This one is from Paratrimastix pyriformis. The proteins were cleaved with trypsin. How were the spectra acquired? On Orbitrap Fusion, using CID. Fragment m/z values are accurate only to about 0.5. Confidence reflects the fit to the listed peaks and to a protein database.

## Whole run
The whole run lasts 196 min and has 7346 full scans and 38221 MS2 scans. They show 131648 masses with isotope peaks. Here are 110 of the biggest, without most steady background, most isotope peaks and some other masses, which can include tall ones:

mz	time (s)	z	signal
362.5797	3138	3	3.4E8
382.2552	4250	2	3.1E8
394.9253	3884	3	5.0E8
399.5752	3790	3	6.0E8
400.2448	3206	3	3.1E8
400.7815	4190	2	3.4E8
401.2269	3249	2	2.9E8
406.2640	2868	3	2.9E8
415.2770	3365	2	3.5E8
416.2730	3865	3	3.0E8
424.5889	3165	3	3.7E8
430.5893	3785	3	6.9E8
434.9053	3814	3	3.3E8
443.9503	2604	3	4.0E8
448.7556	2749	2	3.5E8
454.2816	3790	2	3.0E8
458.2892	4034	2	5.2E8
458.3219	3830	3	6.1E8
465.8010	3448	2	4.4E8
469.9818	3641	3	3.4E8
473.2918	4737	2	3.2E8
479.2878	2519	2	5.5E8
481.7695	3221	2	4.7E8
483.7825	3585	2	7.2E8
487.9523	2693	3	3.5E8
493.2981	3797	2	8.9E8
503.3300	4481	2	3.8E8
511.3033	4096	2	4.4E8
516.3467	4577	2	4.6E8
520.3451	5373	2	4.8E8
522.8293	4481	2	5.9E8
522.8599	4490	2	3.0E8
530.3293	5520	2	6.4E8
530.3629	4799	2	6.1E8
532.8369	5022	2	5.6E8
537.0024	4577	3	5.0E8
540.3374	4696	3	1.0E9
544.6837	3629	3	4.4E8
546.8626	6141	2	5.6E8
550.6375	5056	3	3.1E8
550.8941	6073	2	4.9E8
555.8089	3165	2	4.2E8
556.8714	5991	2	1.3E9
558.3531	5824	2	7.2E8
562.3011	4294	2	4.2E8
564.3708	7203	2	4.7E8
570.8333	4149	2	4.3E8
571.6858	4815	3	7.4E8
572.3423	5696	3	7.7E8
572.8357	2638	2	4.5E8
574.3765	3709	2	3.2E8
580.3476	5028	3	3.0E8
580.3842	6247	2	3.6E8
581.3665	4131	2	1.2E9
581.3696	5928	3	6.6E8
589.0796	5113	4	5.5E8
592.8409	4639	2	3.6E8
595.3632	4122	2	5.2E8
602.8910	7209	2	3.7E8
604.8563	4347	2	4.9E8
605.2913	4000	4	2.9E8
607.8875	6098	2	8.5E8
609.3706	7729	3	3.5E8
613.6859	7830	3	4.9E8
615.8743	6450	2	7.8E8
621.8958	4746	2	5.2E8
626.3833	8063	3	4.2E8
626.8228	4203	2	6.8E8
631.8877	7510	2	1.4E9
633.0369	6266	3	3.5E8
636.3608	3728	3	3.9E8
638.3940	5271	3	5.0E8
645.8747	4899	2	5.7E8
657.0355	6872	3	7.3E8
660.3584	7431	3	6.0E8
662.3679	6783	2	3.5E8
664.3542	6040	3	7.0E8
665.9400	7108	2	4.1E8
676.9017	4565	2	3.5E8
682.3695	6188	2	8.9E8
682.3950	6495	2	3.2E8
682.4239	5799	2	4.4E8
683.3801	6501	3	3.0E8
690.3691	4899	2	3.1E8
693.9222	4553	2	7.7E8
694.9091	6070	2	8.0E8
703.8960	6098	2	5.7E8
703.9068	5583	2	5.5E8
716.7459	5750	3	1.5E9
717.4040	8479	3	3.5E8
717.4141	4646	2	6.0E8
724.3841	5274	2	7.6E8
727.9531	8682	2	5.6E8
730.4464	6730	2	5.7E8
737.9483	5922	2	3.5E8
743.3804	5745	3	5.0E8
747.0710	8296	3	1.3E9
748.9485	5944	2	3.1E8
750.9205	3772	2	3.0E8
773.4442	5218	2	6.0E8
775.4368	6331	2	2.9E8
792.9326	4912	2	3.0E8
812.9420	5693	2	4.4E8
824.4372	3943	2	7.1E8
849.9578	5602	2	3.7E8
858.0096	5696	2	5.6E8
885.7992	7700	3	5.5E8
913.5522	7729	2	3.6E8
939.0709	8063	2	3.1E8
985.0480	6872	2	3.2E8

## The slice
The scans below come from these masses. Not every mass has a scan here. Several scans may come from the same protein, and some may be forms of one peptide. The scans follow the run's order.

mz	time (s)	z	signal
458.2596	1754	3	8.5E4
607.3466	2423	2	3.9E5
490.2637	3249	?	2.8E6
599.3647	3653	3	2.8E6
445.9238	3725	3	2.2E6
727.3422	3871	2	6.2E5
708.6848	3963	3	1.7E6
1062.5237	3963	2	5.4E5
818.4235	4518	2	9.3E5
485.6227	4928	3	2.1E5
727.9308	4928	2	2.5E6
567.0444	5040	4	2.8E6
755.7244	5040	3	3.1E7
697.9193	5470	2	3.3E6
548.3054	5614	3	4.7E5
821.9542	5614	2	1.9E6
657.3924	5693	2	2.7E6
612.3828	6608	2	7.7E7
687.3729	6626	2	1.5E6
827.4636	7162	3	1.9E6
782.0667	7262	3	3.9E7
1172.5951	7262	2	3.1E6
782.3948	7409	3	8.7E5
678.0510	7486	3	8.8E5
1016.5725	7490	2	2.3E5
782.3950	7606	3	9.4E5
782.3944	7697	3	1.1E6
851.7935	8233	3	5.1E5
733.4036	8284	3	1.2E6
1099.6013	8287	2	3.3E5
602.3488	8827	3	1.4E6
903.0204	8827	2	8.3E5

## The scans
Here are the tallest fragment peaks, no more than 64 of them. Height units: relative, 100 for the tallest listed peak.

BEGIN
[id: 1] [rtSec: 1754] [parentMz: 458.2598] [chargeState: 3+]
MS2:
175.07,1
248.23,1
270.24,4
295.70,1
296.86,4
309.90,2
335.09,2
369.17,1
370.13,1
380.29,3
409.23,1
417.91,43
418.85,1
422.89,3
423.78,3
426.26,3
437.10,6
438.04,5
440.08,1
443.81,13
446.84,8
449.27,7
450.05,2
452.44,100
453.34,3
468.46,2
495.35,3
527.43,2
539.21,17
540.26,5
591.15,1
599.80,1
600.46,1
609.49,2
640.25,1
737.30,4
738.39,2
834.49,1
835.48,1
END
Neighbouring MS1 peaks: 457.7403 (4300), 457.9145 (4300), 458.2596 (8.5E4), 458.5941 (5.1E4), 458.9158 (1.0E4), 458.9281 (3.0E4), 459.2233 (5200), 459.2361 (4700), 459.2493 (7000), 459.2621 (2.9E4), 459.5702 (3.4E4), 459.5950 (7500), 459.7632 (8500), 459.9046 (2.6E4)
Peak labels: 426.26 (y3), 737.30 (y6), 417.91 (y7^2+), 539.21 (b3), 270.24 (b3^2+), 452.44 (parent-H2O^3+), 540.26 (b3 M+1), 738.39 (y6 M+1)
Proposed peptide: [+229.1629]-AHTPPITNHR (fairly high, 95%)
From: Protein kinase domain-containing protein (PAPYR_568, A0ABQ8UWT9)

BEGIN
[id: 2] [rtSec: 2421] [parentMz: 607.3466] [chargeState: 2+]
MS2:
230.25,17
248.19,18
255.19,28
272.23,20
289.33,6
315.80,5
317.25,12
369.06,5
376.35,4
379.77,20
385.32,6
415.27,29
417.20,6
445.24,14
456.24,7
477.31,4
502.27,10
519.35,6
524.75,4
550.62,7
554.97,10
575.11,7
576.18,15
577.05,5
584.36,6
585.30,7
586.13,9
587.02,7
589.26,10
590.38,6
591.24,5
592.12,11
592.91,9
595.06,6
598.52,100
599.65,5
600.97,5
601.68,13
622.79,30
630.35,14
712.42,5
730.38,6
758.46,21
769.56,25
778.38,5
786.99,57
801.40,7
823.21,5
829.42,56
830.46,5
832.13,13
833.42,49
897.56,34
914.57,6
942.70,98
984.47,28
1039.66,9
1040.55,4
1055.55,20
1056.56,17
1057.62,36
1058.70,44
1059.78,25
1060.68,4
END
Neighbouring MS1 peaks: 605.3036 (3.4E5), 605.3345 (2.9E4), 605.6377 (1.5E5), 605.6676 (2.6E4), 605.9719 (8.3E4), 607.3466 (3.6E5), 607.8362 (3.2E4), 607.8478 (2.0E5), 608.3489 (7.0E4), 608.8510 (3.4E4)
Peak labels: 272.23 (y2), 385.32 (y3), 456.24 (y4), 584.36 (y5), 712.42 (y6), 769.56 (y7), 897.56 (y8), 317.25 (b1), 445.24 (b2), 502.27 (b3), 630.35 (b4), 758.46 (b5), 829.42 (b6), 942.70 (b7), 1039.66 (b8), 255.19 (y2-NH3), 289.33 (a1), 417.20 (a2), 914.57 (a7), 598.52 (parent-H2O^2+), 830.46 (b6 M+1), 1040.55 (b8 M+1)
Proposed peptide: [+229.1629]-SQGQQALPR (high, 99%)
From: Serine/threonine-protein phosphatase (PAPYR_4335, A0ABQ8UQI0)

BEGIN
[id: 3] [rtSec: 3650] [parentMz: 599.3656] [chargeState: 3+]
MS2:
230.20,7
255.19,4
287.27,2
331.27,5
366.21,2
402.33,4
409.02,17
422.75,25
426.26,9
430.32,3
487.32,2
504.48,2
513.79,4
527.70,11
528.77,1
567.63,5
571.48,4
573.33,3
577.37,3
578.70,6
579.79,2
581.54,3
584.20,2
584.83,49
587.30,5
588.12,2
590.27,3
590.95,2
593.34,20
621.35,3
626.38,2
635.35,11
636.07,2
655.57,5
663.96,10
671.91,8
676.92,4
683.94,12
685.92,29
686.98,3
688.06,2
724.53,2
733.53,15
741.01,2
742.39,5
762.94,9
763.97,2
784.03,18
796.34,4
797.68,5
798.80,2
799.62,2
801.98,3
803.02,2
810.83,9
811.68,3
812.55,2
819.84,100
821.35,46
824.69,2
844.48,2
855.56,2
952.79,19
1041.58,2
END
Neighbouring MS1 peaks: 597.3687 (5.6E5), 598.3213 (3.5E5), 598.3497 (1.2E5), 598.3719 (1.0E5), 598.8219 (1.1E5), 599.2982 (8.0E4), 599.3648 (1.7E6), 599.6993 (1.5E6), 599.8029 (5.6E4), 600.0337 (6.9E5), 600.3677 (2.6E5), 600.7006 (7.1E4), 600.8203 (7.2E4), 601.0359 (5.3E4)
Peak labels: 426.26 (y4), 952.79 (y9), 683.94 (y11^2+), 733.53 (y12^2+), 331.27 (b1), 430.32 (b2), 571.48 (b7^2+), 635.35 (b8^2+), 685.92 (b9^2+), 762.94 (b11^2+), 527.70 (y5 or b6^2+)
Proposed peptide: [+229.1629]-TVGK[+229.1629]PLSQTPGPR (high, 99%)
From: Kinesin-like protein (PAPYR_725, A0ABQ8UVW2)

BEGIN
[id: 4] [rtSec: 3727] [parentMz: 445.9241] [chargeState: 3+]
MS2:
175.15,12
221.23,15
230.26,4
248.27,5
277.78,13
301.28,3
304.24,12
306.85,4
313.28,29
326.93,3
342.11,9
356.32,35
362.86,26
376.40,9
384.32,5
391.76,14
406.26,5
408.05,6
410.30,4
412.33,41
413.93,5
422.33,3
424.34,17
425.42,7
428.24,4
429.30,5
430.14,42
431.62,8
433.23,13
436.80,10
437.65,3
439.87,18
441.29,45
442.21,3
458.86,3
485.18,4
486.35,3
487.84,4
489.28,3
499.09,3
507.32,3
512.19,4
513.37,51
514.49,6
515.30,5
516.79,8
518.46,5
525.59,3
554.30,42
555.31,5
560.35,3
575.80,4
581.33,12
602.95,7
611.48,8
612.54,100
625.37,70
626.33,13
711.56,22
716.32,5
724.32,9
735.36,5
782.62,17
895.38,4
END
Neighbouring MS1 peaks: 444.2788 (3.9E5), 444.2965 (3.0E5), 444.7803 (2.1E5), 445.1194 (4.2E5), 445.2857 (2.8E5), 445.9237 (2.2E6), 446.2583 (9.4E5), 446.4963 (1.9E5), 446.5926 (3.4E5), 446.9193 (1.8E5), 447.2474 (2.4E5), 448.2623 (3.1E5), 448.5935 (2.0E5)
Peak labels: 175.15 (y1), 304.24 (y2), 441.29 (y3), 221.23 (y3^2+), 554.30 (y4), 277.78 (y4^2+), 625.37 (y5), 313.28 (y5^2+), 724.32 (y6), 362.86 (y6^2+), 412.33 (y7^2+), 518.46 (y9^2+), 301.28 (b1), 513.37 (b3), 612.54 (b4), 711.56 (b5), 356.32 (b5^2+), 782.62 (b6), 391.76 (b6^2+), 516.79 (b8^2+), 581.33 (b9^2+), 424.34 (y3-NH3), 442.21 (y3 M+1), 514.49 (b3 M+1), 555.31 (y4 M+1), 626.33 (y5 M+1)
Proposed peptide: [+229.1629]-APDVVALHER (high, 99%)
From: Conditioned medium factor receptor 1 (PAPYR_8008, A0ABQ8UBP1)

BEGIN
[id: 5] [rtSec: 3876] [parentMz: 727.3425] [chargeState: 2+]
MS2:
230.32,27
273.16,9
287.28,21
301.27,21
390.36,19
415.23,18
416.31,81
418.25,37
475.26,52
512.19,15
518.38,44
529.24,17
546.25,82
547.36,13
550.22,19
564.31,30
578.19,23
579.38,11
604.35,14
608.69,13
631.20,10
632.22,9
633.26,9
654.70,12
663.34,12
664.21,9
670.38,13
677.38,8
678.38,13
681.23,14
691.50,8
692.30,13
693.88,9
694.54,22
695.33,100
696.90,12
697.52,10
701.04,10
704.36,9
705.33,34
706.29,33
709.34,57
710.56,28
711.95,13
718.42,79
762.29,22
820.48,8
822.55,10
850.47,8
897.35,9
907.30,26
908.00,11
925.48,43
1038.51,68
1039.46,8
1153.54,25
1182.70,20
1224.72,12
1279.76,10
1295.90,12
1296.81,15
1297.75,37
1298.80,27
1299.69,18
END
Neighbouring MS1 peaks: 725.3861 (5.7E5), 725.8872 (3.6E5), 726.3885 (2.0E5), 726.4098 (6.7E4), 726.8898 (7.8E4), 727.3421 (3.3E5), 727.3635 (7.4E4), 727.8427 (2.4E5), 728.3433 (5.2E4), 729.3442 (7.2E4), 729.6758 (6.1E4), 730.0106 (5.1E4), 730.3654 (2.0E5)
Peak labels: 692.30 (y5), 850.47 (y7), 1038.51 (y9), 1153.54 (y10), 301.27 (b1), 416.31 (b2), 547.36 (b3), 604.35 (b4), 762.29 (b6), 925.48 (b7), 1182.70 (b9), 1279.76 (b10), 415.23 (y3-NH3), 529.24 (y4 or b3-H2O), 718.42 (parent-H2O^2+), 1039.46 (y9 M+1)
Proposed peptide: [+229.1629]-ADMGGTYPC[+57.0215]PR (high, 99%)
From: Serine/threonine-protein phosphatase (PAPYR_4335, A0ABQ8UQI0)

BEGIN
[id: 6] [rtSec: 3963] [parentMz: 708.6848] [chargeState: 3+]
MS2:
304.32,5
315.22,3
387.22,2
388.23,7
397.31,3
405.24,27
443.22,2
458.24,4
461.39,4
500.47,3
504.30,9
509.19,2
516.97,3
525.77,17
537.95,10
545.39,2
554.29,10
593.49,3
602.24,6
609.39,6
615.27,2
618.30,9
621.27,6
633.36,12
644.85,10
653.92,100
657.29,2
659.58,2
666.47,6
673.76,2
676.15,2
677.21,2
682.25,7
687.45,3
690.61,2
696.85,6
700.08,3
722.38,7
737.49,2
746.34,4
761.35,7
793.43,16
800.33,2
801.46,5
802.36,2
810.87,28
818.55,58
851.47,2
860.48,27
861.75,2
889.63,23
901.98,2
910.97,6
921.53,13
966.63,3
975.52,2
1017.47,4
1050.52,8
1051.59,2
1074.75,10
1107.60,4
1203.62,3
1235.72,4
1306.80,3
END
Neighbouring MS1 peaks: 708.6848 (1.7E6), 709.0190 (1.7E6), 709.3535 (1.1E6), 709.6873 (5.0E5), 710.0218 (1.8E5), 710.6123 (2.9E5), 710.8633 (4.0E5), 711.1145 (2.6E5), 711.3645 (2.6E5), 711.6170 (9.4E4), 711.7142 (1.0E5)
Peak labels: 304.32 (y2), 405.24 (y3), 504.30 (y4), 633.36 (y5), 761.35 (y6), 818.55 (y7), 889.63 (y8), 1017.47 (y9), 537.95 (y10^2+), 1203.62 (y11), 602.24 (y11^2+), 666.47 (y12^2+), 458.24 (b2), 621.27 (b3), 722.38 (b4), 793.43 (b5), 921.53 (b6), 1050.52 (b7), 525.77 (b7^2+), 1107.60 (b8), 554.29 (b8^2+), 1235.72 (b9), 618.30 (b9^2+), 1306.80 (b10), 653.92 (b10^2+), 746.34 (b12^2+), 810.87 (b13^2+), 860.48 (b14^2+), 910.97 (b15^2+), 975.52 (b16^2+), 387.22 (y3-H2O), 388.23 (y3-NH3), 800.33 (y7-H2O), 609.39 (b9-H2O^2+), 644.85 (b10-H2O^2+), 737.49 (b12-H2O^2+), 851.47 (b14-H2O^2+), 901.98 (b15-H2O^2+), 966.63 (b16-H2O^2+), 1051.59 (b7 M+1)
Proposed peptide: [+229.1629]-EVYTAQEGQAGQEVTER (high, 99%)
From: Protein kinase domain-containing protein (PAPYR_568, A0ABQ8UWT9)

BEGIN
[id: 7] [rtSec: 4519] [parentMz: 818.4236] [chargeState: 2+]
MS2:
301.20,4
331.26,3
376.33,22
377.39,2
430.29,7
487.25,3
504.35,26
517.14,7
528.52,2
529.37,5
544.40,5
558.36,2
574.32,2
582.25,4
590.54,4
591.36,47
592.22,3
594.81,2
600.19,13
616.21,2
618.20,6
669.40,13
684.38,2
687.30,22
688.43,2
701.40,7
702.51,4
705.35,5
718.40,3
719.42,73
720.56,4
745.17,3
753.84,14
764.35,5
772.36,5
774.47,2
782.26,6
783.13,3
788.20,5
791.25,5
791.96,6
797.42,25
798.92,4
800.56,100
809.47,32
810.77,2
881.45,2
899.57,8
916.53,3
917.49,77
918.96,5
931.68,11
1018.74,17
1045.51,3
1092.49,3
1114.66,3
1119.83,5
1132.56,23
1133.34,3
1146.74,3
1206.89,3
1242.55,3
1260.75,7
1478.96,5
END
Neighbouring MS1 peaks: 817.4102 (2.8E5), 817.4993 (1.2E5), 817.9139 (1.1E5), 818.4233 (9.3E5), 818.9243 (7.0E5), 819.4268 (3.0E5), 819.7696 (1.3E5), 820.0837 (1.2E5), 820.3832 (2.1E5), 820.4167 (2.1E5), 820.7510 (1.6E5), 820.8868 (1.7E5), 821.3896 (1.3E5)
Peak labels: 376.33 (y1), 504.35 (y2), 591.36 (y3), 719.42 (y4), 931.68 (y6), 1018.74 (y7), 1119.83 (y8), 1206.89 (y9), 753.84 (y12^2+), 430.29 (b4), 517.14 (b5), 618.20 (b6), 705.35 (b7), 917.49 (b9), 1045.51 (b10), 1132.56 (b11), 1260.75 (b12), 574.32 (y3-NH3), 701.40 (y4-H2O), 600.19 (b6-H2O), 687.30 (b7-H2O), 899.57 (b9-H2O), 1114.66 (b11-H2O), 1242.55 (b12-H2O), 800.56 (y5-H2O or b8-H2O), 809.47 (parent-H2O^2+), 377.39 (y1 M+1), 592.22 (y3 M+1), 720.56 (y4 M+1)
Proposed peptide: [+42.0106]-SGQDSTSLVQSQK[+229.1629] (high, 99%)
From: Protein kinase domain-containing protein (PAPYR_568, A0ABQ8UWT9)

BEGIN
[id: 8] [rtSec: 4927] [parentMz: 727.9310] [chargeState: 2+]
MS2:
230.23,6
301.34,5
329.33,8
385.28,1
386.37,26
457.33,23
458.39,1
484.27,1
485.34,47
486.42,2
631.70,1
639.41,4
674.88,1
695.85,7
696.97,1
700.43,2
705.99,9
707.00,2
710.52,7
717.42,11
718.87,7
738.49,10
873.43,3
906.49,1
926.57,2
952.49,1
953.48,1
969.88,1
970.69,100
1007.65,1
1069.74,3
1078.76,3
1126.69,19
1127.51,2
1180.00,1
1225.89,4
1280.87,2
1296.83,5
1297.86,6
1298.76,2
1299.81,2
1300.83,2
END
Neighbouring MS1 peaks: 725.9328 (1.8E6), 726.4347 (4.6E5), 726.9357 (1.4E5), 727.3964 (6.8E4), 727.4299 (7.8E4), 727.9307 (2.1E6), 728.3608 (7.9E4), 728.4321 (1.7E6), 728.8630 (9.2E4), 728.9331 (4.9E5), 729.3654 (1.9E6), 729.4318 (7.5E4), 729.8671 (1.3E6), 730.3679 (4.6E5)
Peak labels: 717.42 (y7), 873.43 (y9), 970.69 (y10), 1069.74 (y11), 1126.69 (y12), 329.33 (b1), 386.37 (b2), 485.34 (b3), 639.41 (b5), 738.49 (b6), 1007.65 (b9), 1078.76 (b10), 1280.87 (b12), 700.43 (y7-NH3), 301.34 (a1), 457.33 (a3), 710.52 (a6), 718.87 (parent-H2O^2+), 486.42 (b3 M+1), 1127.51 (y12 M+1)
Proposed peptide: [+229.1629]-VGVPGVPATATTR (high, 99%)
From: Kinesin-like protein (PAPYR_725, A0ABQ8UVW2)

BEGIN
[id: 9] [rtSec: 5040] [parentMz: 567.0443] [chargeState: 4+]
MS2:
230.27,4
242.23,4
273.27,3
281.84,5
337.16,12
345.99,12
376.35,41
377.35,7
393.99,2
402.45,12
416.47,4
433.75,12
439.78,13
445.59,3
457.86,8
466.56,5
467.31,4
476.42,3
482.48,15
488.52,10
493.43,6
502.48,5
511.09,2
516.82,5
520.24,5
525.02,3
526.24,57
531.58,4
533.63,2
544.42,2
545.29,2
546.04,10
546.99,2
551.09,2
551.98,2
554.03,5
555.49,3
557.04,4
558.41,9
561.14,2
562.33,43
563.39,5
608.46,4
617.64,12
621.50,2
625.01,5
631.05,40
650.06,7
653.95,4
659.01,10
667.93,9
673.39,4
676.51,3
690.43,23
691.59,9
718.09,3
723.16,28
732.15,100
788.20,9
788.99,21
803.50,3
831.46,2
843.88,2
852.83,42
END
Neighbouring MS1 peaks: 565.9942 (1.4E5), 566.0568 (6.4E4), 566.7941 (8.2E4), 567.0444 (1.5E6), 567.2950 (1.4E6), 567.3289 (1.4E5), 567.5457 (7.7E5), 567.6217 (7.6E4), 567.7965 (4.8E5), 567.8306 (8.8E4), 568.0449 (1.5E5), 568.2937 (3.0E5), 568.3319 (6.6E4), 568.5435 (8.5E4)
Peak labels: 376.35 (y1), 562.33 (y2), 690.43 (y3), 345.99 (y3^2+), 803.50 (y4), 402.45 (y4^2+), 718.09 (y10^2+), 831.46 (b5), 502.48 (b7^2+), 617.64 (b9^2+), 732.15 (b11^2+), 788.20 (b12^2+), 852.83 (b13^2+), 673.39 (y3-NH3), 377.35 (y1 M+1), 563.39 (y2 M+1), 691.59 (y3 M+1)
Proposed peptide: [+229.1629]-HGEDYTAETTQIQWK[+229.1629] (high, 99%)
From: Template-activating factor I (PAPYR_10315, A0ABQ8U934)

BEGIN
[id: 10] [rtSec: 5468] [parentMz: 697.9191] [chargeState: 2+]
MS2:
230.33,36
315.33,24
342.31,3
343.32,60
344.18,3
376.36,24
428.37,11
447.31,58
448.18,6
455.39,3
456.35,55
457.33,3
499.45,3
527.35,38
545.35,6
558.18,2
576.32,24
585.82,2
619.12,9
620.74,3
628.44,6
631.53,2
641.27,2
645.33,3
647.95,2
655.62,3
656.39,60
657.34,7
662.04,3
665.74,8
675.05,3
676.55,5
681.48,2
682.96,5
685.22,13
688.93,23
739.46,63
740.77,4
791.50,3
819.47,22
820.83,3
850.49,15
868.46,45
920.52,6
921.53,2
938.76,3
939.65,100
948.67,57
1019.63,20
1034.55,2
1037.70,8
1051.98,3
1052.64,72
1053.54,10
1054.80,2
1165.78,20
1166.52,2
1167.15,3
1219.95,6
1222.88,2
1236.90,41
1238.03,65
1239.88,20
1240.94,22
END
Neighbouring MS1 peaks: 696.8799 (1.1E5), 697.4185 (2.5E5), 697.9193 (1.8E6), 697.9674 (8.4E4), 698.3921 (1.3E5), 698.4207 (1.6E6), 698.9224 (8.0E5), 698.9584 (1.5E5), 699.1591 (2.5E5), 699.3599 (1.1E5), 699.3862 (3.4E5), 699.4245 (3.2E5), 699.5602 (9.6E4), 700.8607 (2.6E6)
Peak labels: 376.36 (y1), 447.31 (y2), 576.32 (y3), 739.46 (y4), 868.46 (y5), 939.65 (y6), 1052.64 (y7), 343.32 (b1), 456.35 (b2), 527.35 (b3), 656.39 (b4), 819.47 (b5), 948.67 (b6), 1019.63 (b7), 850.49 (y5-H2O), 1034.55 (y7-H2O), 315.33 (a1), 428.37 (a2), 499.45 (a3), 628.44 (a4), 791.50 (a5), 920.52 (a6), 688.93 (parent-H2O^2+), 448.18 (y2 M+1), 457.33 (b2 M+1), 657.34 (b4 M+1), 1053.54 (y7 M+1)
Proposed peptide: [+229.1629]-LIAEYEAK[+229.1629] (high, 99%)
From: Kinesin-like protein (PAPYR_725, A0ABQ8UVW2)

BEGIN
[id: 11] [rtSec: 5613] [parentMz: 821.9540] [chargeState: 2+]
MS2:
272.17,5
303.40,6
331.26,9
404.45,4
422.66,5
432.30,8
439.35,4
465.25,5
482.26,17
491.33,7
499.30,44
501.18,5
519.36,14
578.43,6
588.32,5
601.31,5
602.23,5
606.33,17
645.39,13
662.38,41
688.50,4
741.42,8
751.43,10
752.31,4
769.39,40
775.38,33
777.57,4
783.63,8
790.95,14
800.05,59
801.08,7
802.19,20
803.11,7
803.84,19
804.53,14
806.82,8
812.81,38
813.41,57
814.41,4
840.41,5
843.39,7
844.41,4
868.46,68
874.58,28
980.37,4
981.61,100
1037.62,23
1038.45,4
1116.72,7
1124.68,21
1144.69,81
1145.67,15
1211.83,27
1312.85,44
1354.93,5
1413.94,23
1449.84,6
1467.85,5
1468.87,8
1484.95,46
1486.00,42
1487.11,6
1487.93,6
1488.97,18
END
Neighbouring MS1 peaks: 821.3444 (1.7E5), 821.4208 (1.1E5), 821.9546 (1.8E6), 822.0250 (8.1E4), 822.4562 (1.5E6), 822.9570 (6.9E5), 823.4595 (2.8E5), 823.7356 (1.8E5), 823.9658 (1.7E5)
Peak labels: 499.30 (y4), 662.38 (y5), 775.38 (y6), 874.58 (y7), 1037.62 (y8), 1124.68 (y9), 1211.83 (y10), 1312.85 (y11), 331.26 (b1), 432.30 (b2), 519.36 (b3), 769.39 (b5), 868.46 (b6), 981.61 (b7), 1144.69 (b8), 1354.93 (b10), 1468.87 (b11), 272.17 (y2-NH3), 482.26 (y4-NH3), 645.39 (y5-NH3), 588.32 (b4-H2O), 751.43 (b5-H2O), 303.40 (a1), 404.45 (a2), 491.33 (a3), 578.43 (a4), 741.42 (a5), 1116.72 (a8), 606.33 (b4 or y10^2+), 813.41 (parent-H2O^2+), 752.31 (b5-H2O M+1), 1038.45 (y8 M+1), 1145.67 (b8 M+1)
Proposed peptide: [+229.1629]-TTSSYVIYPINR (high, 99%)
From: Hapless 2 (PAPYR_8205, A0ABQ8UEL8)

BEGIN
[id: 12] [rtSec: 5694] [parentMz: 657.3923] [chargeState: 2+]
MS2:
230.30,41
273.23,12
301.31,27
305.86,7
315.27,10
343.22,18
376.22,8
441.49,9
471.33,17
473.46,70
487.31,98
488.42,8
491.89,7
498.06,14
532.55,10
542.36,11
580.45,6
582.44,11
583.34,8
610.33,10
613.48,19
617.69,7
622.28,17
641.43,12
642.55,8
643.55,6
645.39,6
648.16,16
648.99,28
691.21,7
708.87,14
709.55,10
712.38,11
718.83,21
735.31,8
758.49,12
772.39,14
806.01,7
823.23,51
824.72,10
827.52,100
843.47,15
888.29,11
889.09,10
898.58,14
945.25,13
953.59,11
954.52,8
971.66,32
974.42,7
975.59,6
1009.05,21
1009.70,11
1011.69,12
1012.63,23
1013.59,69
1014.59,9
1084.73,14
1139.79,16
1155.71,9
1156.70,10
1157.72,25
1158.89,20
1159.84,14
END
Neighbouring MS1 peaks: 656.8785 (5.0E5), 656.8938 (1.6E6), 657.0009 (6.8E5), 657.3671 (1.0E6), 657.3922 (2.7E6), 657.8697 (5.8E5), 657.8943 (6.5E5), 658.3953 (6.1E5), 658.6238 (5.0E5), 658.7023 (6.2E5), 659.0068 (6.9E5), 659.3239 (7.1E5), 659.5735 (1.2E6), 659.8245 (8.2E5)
Peak labels: 487.31 (y4), 772.39 (y7), 843.47 (y8), 971.66 (y9), 343.22 (b1), 471.33 (b2), 542.36 (b3), 613.48 (b4), 712.38 (b5), 827.52 (b6), 898.58 (b7), 1011.69 (b8), 1139.79 (b9), 953.59 (y9-H2O), 315.27 (a1), 488.42 (y4 M+1)
Proposed peptide: [+229.1629]-IQAAVDALQR (high, 99%)
From: Template-activating factor I (PAPYR_10315, A0ABQ8U934)

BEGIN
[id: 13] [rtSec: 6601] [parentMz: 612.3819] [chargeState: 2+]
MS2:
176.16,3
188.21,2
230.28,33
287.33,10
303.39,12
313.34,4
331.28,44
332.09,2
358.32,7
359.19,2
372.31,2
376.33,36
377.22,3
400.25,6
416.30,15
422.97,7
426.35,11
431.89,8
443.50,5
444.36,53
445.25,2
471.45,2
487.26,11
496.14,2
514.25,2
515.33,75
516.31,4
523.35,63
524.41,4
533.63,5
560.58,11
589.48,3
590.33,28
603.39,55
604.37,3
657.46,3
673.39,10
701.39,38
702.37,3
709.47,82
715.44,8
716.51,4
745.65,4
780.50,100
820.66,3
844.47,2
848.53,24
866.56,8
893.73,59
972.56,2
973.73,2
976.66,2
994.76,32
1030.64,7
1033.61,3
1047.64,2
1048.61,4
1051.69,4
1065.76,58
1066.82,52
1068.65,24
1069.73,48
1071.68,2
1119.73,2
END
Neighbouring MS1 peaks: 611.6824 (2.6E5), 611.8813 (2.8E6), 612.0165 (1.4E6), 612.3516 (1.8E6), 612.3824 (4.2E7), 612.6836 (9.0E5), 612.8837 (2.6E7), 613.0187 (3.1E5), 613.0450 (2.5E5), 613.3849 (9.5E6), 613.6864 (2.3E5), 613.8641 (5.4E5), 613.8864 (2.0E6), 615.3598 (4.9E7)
Peak labels: nothing assigned
Proposed peptide: unidentified

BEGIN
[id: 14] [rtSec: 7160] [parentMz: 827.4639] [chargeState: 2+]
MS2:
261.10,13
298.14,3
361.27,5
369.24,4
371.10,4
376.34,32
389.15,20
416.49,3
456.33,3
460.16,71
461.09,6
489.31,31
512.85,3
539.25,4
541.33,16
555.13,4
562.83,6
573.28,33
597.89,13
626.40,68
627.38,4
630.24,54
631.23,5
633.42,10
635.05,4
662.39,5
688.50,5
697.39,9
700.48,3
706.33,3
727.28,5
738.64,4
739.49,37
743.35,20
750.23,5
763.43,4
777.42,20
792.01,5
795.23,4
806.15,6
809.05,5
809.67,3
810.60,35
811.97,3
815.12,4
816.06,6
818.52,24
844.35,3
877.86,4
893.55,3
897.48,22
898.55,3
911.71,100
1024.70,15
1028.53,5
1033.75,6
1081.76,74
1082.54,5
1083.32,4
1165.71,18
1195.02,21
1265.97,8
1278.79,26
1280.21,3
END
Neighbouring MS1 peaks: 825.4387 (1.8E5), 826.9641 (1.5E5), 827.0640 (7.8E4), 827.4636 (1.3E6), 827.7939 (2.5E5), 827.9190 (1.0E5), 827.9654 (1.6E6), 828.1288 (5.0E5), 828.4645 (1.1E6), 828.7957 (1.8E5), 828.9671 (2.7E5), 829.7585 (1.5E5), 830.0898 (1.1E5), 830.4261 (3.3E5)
Peak labels: nothing assigned
Proposed peptide: not identified

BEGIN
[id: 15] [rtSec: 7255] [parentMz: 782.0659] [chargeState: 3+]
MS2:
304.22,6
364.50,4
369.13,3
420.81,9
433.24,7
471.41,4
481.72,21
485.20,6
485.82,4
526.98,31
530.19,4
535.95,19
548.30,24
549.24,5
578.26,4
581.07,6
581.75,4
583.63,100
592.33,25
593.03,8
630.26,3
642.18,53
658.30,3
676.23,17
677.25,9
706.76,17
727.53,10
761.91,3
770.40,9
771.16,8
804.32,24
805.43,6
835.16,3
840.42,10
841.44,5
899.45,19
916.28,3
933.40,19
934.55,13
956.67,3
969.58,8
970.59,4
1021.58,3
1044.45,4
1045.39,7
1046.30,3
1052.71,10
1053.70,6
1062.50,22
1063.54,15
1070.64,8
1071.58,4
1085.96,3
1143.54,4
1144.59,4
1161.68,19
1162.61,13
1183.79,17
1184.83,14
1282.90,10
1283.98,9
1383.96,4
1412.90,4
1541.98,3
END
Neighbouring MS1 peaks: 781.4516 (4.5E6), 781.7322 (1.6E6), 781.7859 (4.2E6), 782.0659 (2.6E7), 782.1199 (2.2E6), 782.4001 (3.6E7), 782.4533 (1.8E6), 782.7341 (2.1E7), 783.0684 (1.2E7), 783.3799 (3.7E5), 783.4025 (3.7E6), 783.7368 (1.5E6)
Peak labels: 304.22 (y2), 433.24 (y3), 548.30 (y4), 676.23 (y5), 804.32 (y6), 933.40 (y7), 1062.50 (y8), 1161.68 (y9), 471.41 (b2), 727.53 (b4), 840.42 (b5), 420.81 (b5^2+), 969.58 (b6), 1070.64 (b7), 535.95 (b7^2+), 1183.79 (b8), 592.33 (b8^2+), 1282.90 (b9), 642.18 (b9^2+), 706.76 (b10^2+), 835.16 (b12^2+), 899.45 (b13^2+), 956.67 (b14^2+), 530.19 (y4-H2O), 658.30 (y5-H2O), 1044.45 (y8-H2O), 1143.54 (y9-H2O), 1144.59 (y9-NH3), 1052.71 (b7-H2O), 526.98 (b7-H2O^2+), 583.63 (b8-H2O^2+), 549.24 (y4 M+1), 677.25 (y5 M+1), 805.43 (y6 M+1), 841.44 (b5 M+1), 934.55 (y7 M+1), 970.59 (b6 M+1), 1063.54 (y8 M+1), 1071.58 (b7 M+1), 1162.61 (y9 M+1), 1184.83 (b8 M+1), 1283.98 (b9 M+1)
Proposed peptide: [+229.1629]-IQQQIETIVEEQQDEER (high, 99%)
From: Template-activating factor I (PAPYR_10315, A0ABQ8U934)

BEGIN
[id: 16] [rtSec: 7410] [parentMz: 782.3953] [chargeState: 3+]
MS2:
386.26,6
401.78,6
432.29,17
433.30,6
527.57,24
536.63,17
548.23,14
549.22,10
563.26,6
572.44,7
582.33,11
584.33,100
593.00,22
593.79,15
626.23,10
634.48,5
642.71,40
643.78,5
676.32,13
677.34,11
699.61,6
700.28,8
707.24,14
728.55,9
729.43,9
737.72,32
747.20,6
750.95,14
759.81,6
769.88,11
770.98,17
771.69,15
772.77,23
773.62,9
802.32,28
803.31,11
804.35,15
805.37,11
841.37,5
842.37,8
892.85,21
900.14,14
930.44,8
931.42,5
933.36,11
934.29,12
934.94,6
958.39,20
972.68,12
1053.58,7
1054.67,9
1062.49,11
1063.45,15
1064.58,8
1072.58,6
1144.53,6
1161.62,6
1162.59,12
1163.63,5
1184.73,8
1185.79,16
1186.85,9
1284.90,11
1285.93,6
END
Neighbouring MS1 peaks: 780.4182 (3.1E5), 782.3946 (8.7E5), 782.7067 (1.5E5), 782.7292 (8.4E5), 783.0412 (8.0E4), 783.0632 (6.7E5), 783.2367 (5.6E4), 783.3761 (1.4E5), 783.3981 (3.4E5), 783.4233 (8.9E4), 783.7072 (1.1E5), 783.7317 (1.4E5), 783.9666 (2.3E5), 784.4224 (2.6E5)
Peak labels: 548.23 (y4), 676.32 (y5), 804.35 (y6), 933.36 (y7), 1062.49 (y8), 1161.62 (y9), 728.55 (b4), 841.37 (b5), 1184.73 (b8), 593.00 (b8^2+), 642.71 (b9^2+), 707.24 (b10^2+), 771.69 (b11^2+), 1144.53 (y9-NH3), 572.44 (y9-H2O^2+), 582.33 (b3-NH3), 1053.58 (b7-H2O), 584.33 (b8-H2O^2+)
Proposed peptide: [+229.1629]-IQQQ[+0.9840]IETIVEEQQDEER (low, 40%); or [+229.1629]-IQQ[+0.9840]QIETIVEEQQDEER (very low, 25%); or [+229.1629]-IQ[+0.9840]QQIETIVEEQQDEER (very low, 25%)
From: Template-activating factor I (PAPYR_10315, A0ABQ8U934)

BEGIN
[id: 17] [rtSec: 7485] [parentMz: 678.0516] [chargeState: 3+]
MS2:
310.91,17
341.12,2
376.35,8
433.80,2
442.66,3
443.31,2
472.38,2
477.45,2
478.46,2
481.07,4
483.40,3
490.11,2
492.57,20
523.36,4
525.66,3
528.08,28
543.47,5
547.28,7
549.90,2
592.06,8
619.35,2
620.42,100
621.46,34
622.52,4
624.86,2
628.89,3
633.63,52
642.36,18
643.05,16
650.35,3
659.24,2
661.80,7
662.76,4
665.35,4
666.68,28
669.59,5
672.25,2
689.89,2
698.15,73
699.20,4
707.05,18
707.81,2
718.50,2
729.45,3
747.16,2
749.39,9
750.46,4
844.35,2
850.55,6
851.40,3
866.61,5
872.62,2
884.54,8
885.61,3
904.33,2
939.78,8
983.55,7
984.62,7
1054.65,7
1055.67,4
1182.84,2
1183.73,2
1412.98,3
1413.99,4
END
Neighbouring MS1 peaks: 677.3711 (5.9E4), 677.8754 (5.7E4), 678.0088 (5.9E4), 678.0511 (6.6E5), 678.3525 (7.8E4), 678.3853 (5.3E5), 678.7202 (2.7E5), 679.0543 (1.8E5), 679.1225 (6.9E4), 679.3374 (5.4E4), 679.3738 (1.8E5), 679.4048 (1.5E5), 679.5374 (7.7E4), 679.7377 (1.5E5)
Peak labels: 376.35 (y1), 523.36 (y2), 620.42 (y3), 310.91 (y3^2+), 749.39 (y4), 850.55 (y5), 543.47 (b3), 884.54 (b6), 983.55 (b7), 492.57 (b7^2+), 1054.65 (b8), 528.08 (b8^2+), 1182.84 (b9), 592.06 (b9^2+), 642.36 (b10^2+), 707.05 (b11^2+), 866.61 (b6-H2O), 483.40 (b7-H2O^2+), 633.63 (b10-H2O^2+), 698.15 (b11-H2O^2+), 621.46 (y3 M+1), 750.46 (y4 M+1), 851.40 (y5 M+1), 885.61 (b6 M+1), 1055.67 (b8 M+1)
Proposed peptide: [+229.1629]-LLSPEDVAQTEPFK[+229.1629] (high, 99%)
From: Protein kinase domain-containing protein (PAPYR_568, A0ABQ8UWT9)

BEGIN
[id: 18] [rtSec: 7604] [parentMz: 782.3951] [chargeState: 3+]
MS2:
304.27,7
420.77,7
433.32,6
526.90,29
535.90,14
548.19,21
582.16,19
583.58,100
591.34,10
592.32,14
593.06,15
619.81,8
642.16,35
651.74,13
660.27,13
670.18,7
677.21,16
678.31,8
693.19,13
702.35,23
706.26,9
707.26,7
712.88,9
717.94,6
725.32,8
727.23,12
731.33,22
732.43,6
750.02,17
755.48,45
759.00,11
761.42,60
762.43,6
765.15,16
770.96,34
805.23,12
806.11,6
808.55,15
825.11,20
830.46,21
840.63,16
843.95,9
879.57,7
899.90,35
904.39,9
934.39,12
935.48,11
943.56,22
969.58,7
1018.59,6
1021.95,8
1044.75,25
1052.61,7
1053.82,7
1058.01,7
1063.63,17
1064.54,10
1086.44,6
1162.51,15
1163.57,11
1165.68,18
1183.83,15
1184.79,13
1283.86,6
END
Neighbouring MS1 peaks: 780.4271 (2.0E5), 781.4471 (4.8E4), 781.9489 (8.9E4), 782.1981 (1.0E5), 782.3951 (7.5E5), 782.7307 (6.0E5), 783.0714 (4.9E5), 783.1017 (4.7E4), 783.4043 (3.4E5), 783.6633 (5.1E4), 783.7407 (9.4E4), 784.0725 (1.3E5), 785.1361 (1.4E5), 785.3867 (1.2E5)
Relative to scan 15, the neutral mass is about 0.99 Da heavier. Recurring here: that scan's b6, b8, b8^2+, b9^2+, b13^2+, y2, y3 and y4.
Peak labels: 304.27 (y2), 433.32 (y3), 548.19 (y4), 677.21 (y5), 805.23 (y6), 934.39 (y7), 1063.63 (y8), 1162.51 (y9), 582.16 (y9^2+), 840.63 (b5), 969.58 (b6), 1183.83 (b8), 592.32 (b8^2+), 642.16 (b9^2+), 770.96 (b11^2+), 899.90 (b13^2+), 660.27 (y5-NH3), 1052.61 (b7-H2O), 583.58 (b8-H2O^2+), 678.31 (y5 M+1), 806.11 (y6 M+1), 1064.54 (y8 M+1), 1163.57 (y9 M+1), 1184.79 (b8 M+1)
Proposed peptide: [+229.1629]-IQQQIETIVEEQQ[+0.9840]DEER (fairly high, 95%)
From: Template-activating factor I (PAPYR_10315, A0ABQ8U934)

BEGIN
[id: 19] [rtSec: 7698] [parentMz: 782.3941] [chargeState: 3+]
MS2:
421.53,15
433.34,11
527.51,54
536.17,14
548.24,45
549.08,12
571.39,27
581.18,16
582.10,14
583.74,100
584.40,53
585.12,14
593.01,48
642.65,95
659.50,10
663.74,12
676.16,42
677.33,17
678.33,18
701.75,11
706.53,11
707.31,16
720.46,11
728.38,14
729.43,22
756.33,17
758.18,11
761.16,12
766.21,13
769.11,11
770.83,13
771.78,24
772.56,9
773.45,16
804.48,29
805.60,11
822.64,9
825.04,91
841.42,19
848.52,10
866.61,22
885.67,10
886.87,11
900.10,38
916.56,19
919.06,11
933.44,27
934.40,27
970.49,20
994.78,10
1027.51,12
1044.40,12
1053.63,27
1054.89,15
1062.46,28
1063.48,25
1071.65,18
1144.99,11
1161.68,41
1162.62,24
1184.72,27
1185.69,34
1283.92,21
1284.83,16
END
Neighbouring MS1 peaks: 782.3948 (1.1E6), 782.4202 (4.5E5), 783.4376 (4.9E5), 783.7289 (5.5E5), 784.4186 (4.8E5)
Peak labels: 433.34 (y3), 548.24 (y4), 676.16 (y5), 804.48 (y6), 933.44 (y7), 1062.46 (y8), 1161.68 (y9), 728.38 (b4), 841.42 (b5), 970.49 (b6), 1071.65 (b7), 1184.72 (b8), 593.01 (b8^2+), 1283.92 (b9), 642.65 (b9^2+), 771.78 (b11^2+), 1053.63 (b7-H2O), 583.74 (b8-H2O^2+), 571.39 (a3), 549.08 (y4 M+1), 677.33 (y5 M+1), 805.60 (y6 M+1), 1162.62 (y9 M+1), 1284.83 (b9 M+1)
Proposed peptide: [+229.1629]-IQQQ[+0.9840]IETIVEEQQDEER (very low, 35%); or [+229.1629]-IQQ[+0.9840]QIETIVEEQQDEER (very low, 30%); or [+229.1629]-IQ[+0.9840]QQIETIVEEQQDEER (very low, 30%)
From: Template-activating factor I (PAPYR_10315, A0ABQ8U934)

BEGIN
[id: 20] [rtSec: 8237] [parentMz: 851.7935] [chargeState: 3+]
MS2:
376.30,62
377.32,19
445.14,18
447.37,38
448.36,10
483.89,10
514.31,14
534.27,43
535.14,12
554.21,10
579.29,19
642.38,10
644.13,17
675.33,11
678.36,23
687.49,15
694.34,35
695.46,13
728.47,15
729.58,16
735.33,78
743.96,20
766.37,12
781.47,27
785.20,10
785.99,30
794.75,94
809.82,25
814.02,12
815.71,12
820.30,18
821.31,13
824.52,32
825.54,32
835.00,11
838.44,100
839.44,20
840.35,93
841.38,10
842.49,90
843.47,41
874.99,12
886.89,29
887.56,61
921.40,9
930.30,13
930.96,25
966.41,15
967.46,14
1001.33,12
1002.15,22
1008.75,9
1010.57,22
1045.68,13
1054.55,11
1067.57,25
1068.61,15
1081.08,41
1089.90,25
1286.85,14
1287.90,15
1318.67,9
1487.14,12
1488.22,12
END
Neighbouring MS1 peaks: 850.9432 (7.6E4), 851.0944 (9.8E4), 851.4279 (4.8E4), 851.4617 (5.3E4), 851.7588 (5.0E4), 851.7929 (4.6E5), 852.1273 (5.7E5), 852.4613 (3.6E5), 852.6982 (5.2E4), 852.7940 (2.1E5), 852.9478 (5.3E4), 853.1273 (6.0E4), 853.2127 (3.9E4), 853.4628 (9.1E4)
Peak labels: 376.30 (y1), 447.37 (y2), 534.27 (y3), 694.34 (y4), 781.47 (y5), 838.44 (y6), 966.41 (y7), 483.89 (y7^2+), 1067.57 (y8), 642.38 (b4), 729.58 (b5), 842.49 (b6), 1286.85 (b10), 644.13 (b10^2+), 687.49 (b11^2+), 743.96 (b12^2+), 794.75 (b13^2+), 886.89 (b15^2+), 1089.90 (b19^2+), 824.52 (b6-H2O), 678.36 (b11-H2O^2+), 1010.57 (b8 or b17^2+), 377.32 (y1 M+1), 448.36 (y2 M+1), 535.14 (y3 M+1), 695.46 (y4 M+1), 839.44 (y6 M+1), 843.47 (b6 M+1), 1068.61 (y8 M+1)
Proposed peptide: [+229.1629]-IVEASLPAFESLTQGSC[+57.0215]SAK[+229.1629] (high, 99%)
From: Hapless 2 (PAPYR_8205, A0ABQ8UEL8)

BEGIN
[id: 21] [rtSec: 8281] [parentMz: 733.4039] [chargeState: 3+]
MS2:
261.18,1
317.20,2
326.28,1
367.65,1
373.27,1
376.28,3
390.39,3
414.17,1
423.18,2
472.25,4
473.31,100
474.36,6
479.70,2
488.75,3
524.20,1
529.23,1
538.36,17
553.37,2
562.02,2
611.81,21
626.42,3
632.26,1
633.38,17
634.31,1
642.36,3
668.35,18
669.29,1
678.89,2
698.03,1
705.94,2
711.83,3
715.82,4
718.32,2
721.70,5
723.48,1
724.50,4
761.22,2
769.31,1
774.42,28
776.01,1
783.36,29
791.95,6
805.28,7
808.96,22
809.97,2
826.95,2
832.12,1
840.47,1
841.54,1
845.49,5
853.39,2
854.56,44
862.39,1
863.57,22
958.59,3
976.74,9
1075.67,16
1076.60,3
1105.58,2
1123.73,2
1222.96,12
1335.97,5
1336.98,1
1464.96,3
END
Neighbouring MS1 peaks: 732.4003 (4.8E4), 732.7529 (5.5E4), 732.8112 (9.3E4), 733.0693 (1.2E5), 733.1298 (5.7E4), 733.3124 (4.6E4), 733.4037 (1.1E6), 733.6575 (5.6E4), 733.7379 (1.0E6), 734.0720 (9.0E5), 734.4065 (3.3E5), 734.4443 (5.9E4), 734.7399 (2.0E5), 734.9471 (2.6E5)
Peak labels: 376.28 (y1), 473.31 (y2), 633.38 (y3), 863.57 (y5), 1123.73 (y7), 642.36 (b4), 1075.67 (b8), 538.36 (b8^2+), 1335.97 (b10), 668.35 (b10^2+), 1464.96 (b11), 783.36 (b12^2+), 845.49 (y5-H2O), 774.42 (b12-H2O^2+), 854.56 (b13-H2O^2+), 611.81 (y8^2+ or b9^2+), 976.74 (y6 or b7), 1222.96 (y8 or b9), 474.36 (y2 M+1), 634.31 (y3 M+1), 1076.60 (b8 M+1)
Proposed peptide: [+229.1629]-LGELYGNVFLETC[+57.0215]PK[+229.1629] (high, 99%)
From: Regulatory protein SIR2 homolog 7 (PAPYR_378, A0ABQ8UVK0)

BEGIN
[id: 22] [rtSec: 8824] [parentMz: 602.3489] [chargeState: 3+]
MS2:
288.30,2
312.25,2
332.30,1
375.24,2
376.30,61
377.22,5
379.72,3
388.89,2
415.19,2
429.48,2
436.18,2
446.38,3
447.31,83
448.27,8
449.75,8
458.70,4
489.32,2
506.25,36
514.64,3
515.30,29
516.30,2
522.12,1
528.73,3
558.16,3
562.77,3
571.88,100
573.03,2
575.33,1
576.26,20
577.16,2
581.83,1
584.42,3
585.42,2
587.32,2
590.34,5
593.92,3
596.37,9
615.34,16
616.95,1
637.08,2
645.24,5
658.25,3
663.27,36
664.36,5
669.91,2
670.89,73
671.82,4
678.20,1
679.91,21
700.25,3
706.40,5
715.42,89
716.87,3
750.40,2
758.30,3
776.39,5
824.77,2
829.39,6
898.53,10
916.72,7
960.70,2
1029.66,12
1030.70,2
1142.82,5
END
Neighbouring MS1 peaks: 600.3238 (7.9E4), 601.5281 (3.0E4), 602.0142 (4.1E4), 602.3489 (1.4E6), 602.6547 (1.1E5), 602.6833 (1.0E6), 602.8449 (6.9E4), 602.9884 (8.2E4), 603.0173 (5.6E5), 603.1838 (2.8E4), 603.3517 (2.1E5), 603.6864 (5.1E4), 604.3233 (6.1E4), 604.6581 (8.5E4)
Peak labels: 376.30 (y1), 447.31 (y2), 576.26 (y3), 663.27 (y4), 776.39 (y5), 388.89 (y5^2+), 700.25 (b4), 829.39 (b5), 458.70 (b6^2+), 1029.66 (b7), 515.30 (b7^2+), 1142.82 (b8), 571.88 (b8^2+), 615.34 (b9^2+), 679.91 (b10^2+), 715.42 (b11^2+), 898.53 (b6-H2O), 449.75 (b6-H2O^2+), 506.25 (b7-H2O^2+), 562.77 (b8-H2O^2+), 670.89 (b10-H2O^2+), 706.40 (b11-H2O^2+), 596.37 (parent-H2O^3+), 377.22 (y1 M+1), 448.27 (y2 M+1), 577.16 (y3 M+1), 664.36 (y4 M+1), 1030.70 (b7 M+1)
Proposed peptide: [+229.1629]-VEELESLLSEAK[+229.1629] (high, 99%)
From: Kinesin-like protein (PAPYR_725, A0ABQ8UVW2)

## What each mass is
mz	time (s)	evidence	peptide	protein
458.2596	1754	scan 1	[+229.1629]-AHTPPITNHR	Protein kinase domain-containing protein (A0ABQ8UWT9)
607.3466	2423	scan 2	[+229.1629]-SQGQQALPR	Serine/threonine-protein phosphatase (A0ABQ8UQI0)
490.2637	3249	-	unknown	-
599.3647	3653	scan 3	[+229.1629]-TVGK[+229.1629]PLSQTPGPR	Kinesin-like protein (A0ABQ8UVW2)
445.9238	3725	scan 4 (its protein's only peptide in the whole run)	[+229.1629]-APDVVALHER	Conditioned medium factor receptor 1 (A0ABQ8UBP1) (rests on one peptide)
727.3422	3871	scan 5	[+229.1629]-ADMGGTYPC[+57.0215]PR	Serine/threonine-protein phosphatase (A0ABQ8UQI0)
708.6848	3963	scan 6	[+229.1629]-EVYTAQEGQAGQEVTER	Protein kinase domain-containing protein (A0ABQ8UWT9)
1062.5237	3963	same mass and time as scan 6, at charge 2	[+229.1629]-EVYTAQEGQAGQEVTER	Protein kinase domain-containing protein (A0ABQ8UWT9)
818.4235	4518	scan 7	[+42.0106]-SGQDSTSLVQSQK[+229.1629]	Protein kinase domain-containing protein (A0ABQ8UWT9)
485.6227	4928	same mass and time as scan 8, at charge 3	[+229.1629]-VGVPGVPATATTR	Kinesin-like protein (A0ABQ8UVW2)
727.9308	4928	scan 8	[+229.1629]-VGVPGVPATATTR	Kinesin-like protein (A0ABQ8UVW2)
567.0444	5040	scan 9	[+229.1629]-HGEDYTAETTQIQWK[+229.1629]	Template-activating factor I (A0ABQ8U934)
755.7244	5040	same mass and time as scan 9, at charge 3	[+229.1629]-HGEDYTAETTQIQWK[+229.1629]	Template-activating factor I (A0ABQ8U934)
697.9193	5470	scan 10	[+229.1629]-LIAEYEAK[+229.1629]	Kinesin-like protein (A0ABQ8UVW2)
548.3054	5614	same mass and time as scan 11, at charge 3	[+229.1629]-TTSSYVIYPINR	Hapless 2 (A0ABQ8UEL8)
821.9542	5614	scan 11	[+229.1629]-TTSSYVIYPINR	Hapless 2 (A0ABQ8UEL8)
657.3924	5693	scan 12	[+229.1629]-IQAAVDALQR	Template-activating factor I (A0ABQ8U934)
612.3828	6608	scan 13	unknown	-
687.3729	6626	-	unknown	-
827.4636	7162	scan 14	unknown	-
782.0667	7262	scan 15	[+229.1629]-IQQQIETIVEEQQDEER	Template-activating factor I (A0ABQ8U934)
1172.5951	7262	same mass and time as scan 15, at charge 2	[+229.1629]-IQQQIETIVEEQQDEER	Template-activating factor I (A0ABQ8U934)
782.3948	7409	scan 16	[+229.1629]-IQQQ[+0.9840]IETIVEEQQDEER (site uncertain)	Template-activating factor I (A0ABQ8U934)
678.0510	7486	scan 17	[+229.1629]-LLSPEDVAQTEPFK[+229.1629]	Protein kinase domain-containing protein (A0ABQ8UWT9)
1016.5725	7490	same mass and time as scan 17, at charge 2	[+229.1629]-LLSPEDVAQTEPFK[+229.1629]	Protein kinase domain-containing protein (A0ABQ8UWT9)
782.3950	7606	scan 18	[+229.1629]-IQQQIETIVEEQQ[+0.9840]DEER	Template-activating factor I (A0ABQ8U934)
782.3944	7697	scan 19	[+229.1629]-IQQQ[+0.9840]IETIVEEQQDEER (site uncertain)	Template-activating factor I (A0ABQ8U934)
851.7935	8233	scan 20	[+229.1629]-IVEASLPAFESLTQGSC[+57.0215]SAK[+229.1629]	Hapless 2 (A0ABQ8UEL8)
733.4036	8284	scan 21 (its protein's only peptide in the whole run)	[+229.1629]-LGELYGNVFLETC[+57.0215]PK[+229.1629]	Regulatory protein SIR2 homolog 7 (A0ABQ8UVK0) (rests on one peptide)
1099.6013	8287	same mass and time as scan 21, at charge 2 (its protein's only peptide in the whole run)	[+229.1629]-LGELYGNVFLETC[+57.0215]PK[+229.1629]	Regulatory protein SIR2 homolog 7 (A0ABQ8UVK0) (rests on one peptide)
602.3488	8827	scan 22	[+229.1629]-VEELESLLSEAK[+229.1629]	Kinesin-like protein (A0ABQ8UVW2)
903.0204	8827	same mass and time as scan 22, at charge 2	[+229.1629]-VEELESLLSEAK[+229.1629]	Kinesin-like protein (A0ABQ8UVW2)

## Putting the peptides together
- Scans 1, 6, 7 and 17: 4 peptides of Protein kinase domain-containing protein (PAPYR_568, A0ABQ8UWT9). These scans cover residues 2-14, 80-103 and 429-445 of its 647 residues.
- Scans 2 and 5: 2 peptides of Serine/threonine-protein phosphatase (PAPYR_4335, A0ABQ8UQI0). These scans cover residues 1403-1411 and 1667-1677 of its 2221 residues.
- Scans 3, 8, 10 and 22: 4 peptides of Kinesin-like protein (PAPYR_725, A0ABQ8UVW2). These scans cover residues 189-201, 203-215, 261-272 and 407-414 of its 806 residues.
- Scans 9, 12, 15, 16, 18 and 19: 3 peptides of Template-activating factor I (PAPYR_10315, A0ABQ8U934). These scans cover residues 21-47 and 138-152 of its 255 residues.
- Scans 11 and 20: 2 peptides of Hapless 2 (PAPYR_8205, A0ABQ8UEL8). These scans cover residues 84-95 and 386-405 of its 653 residues.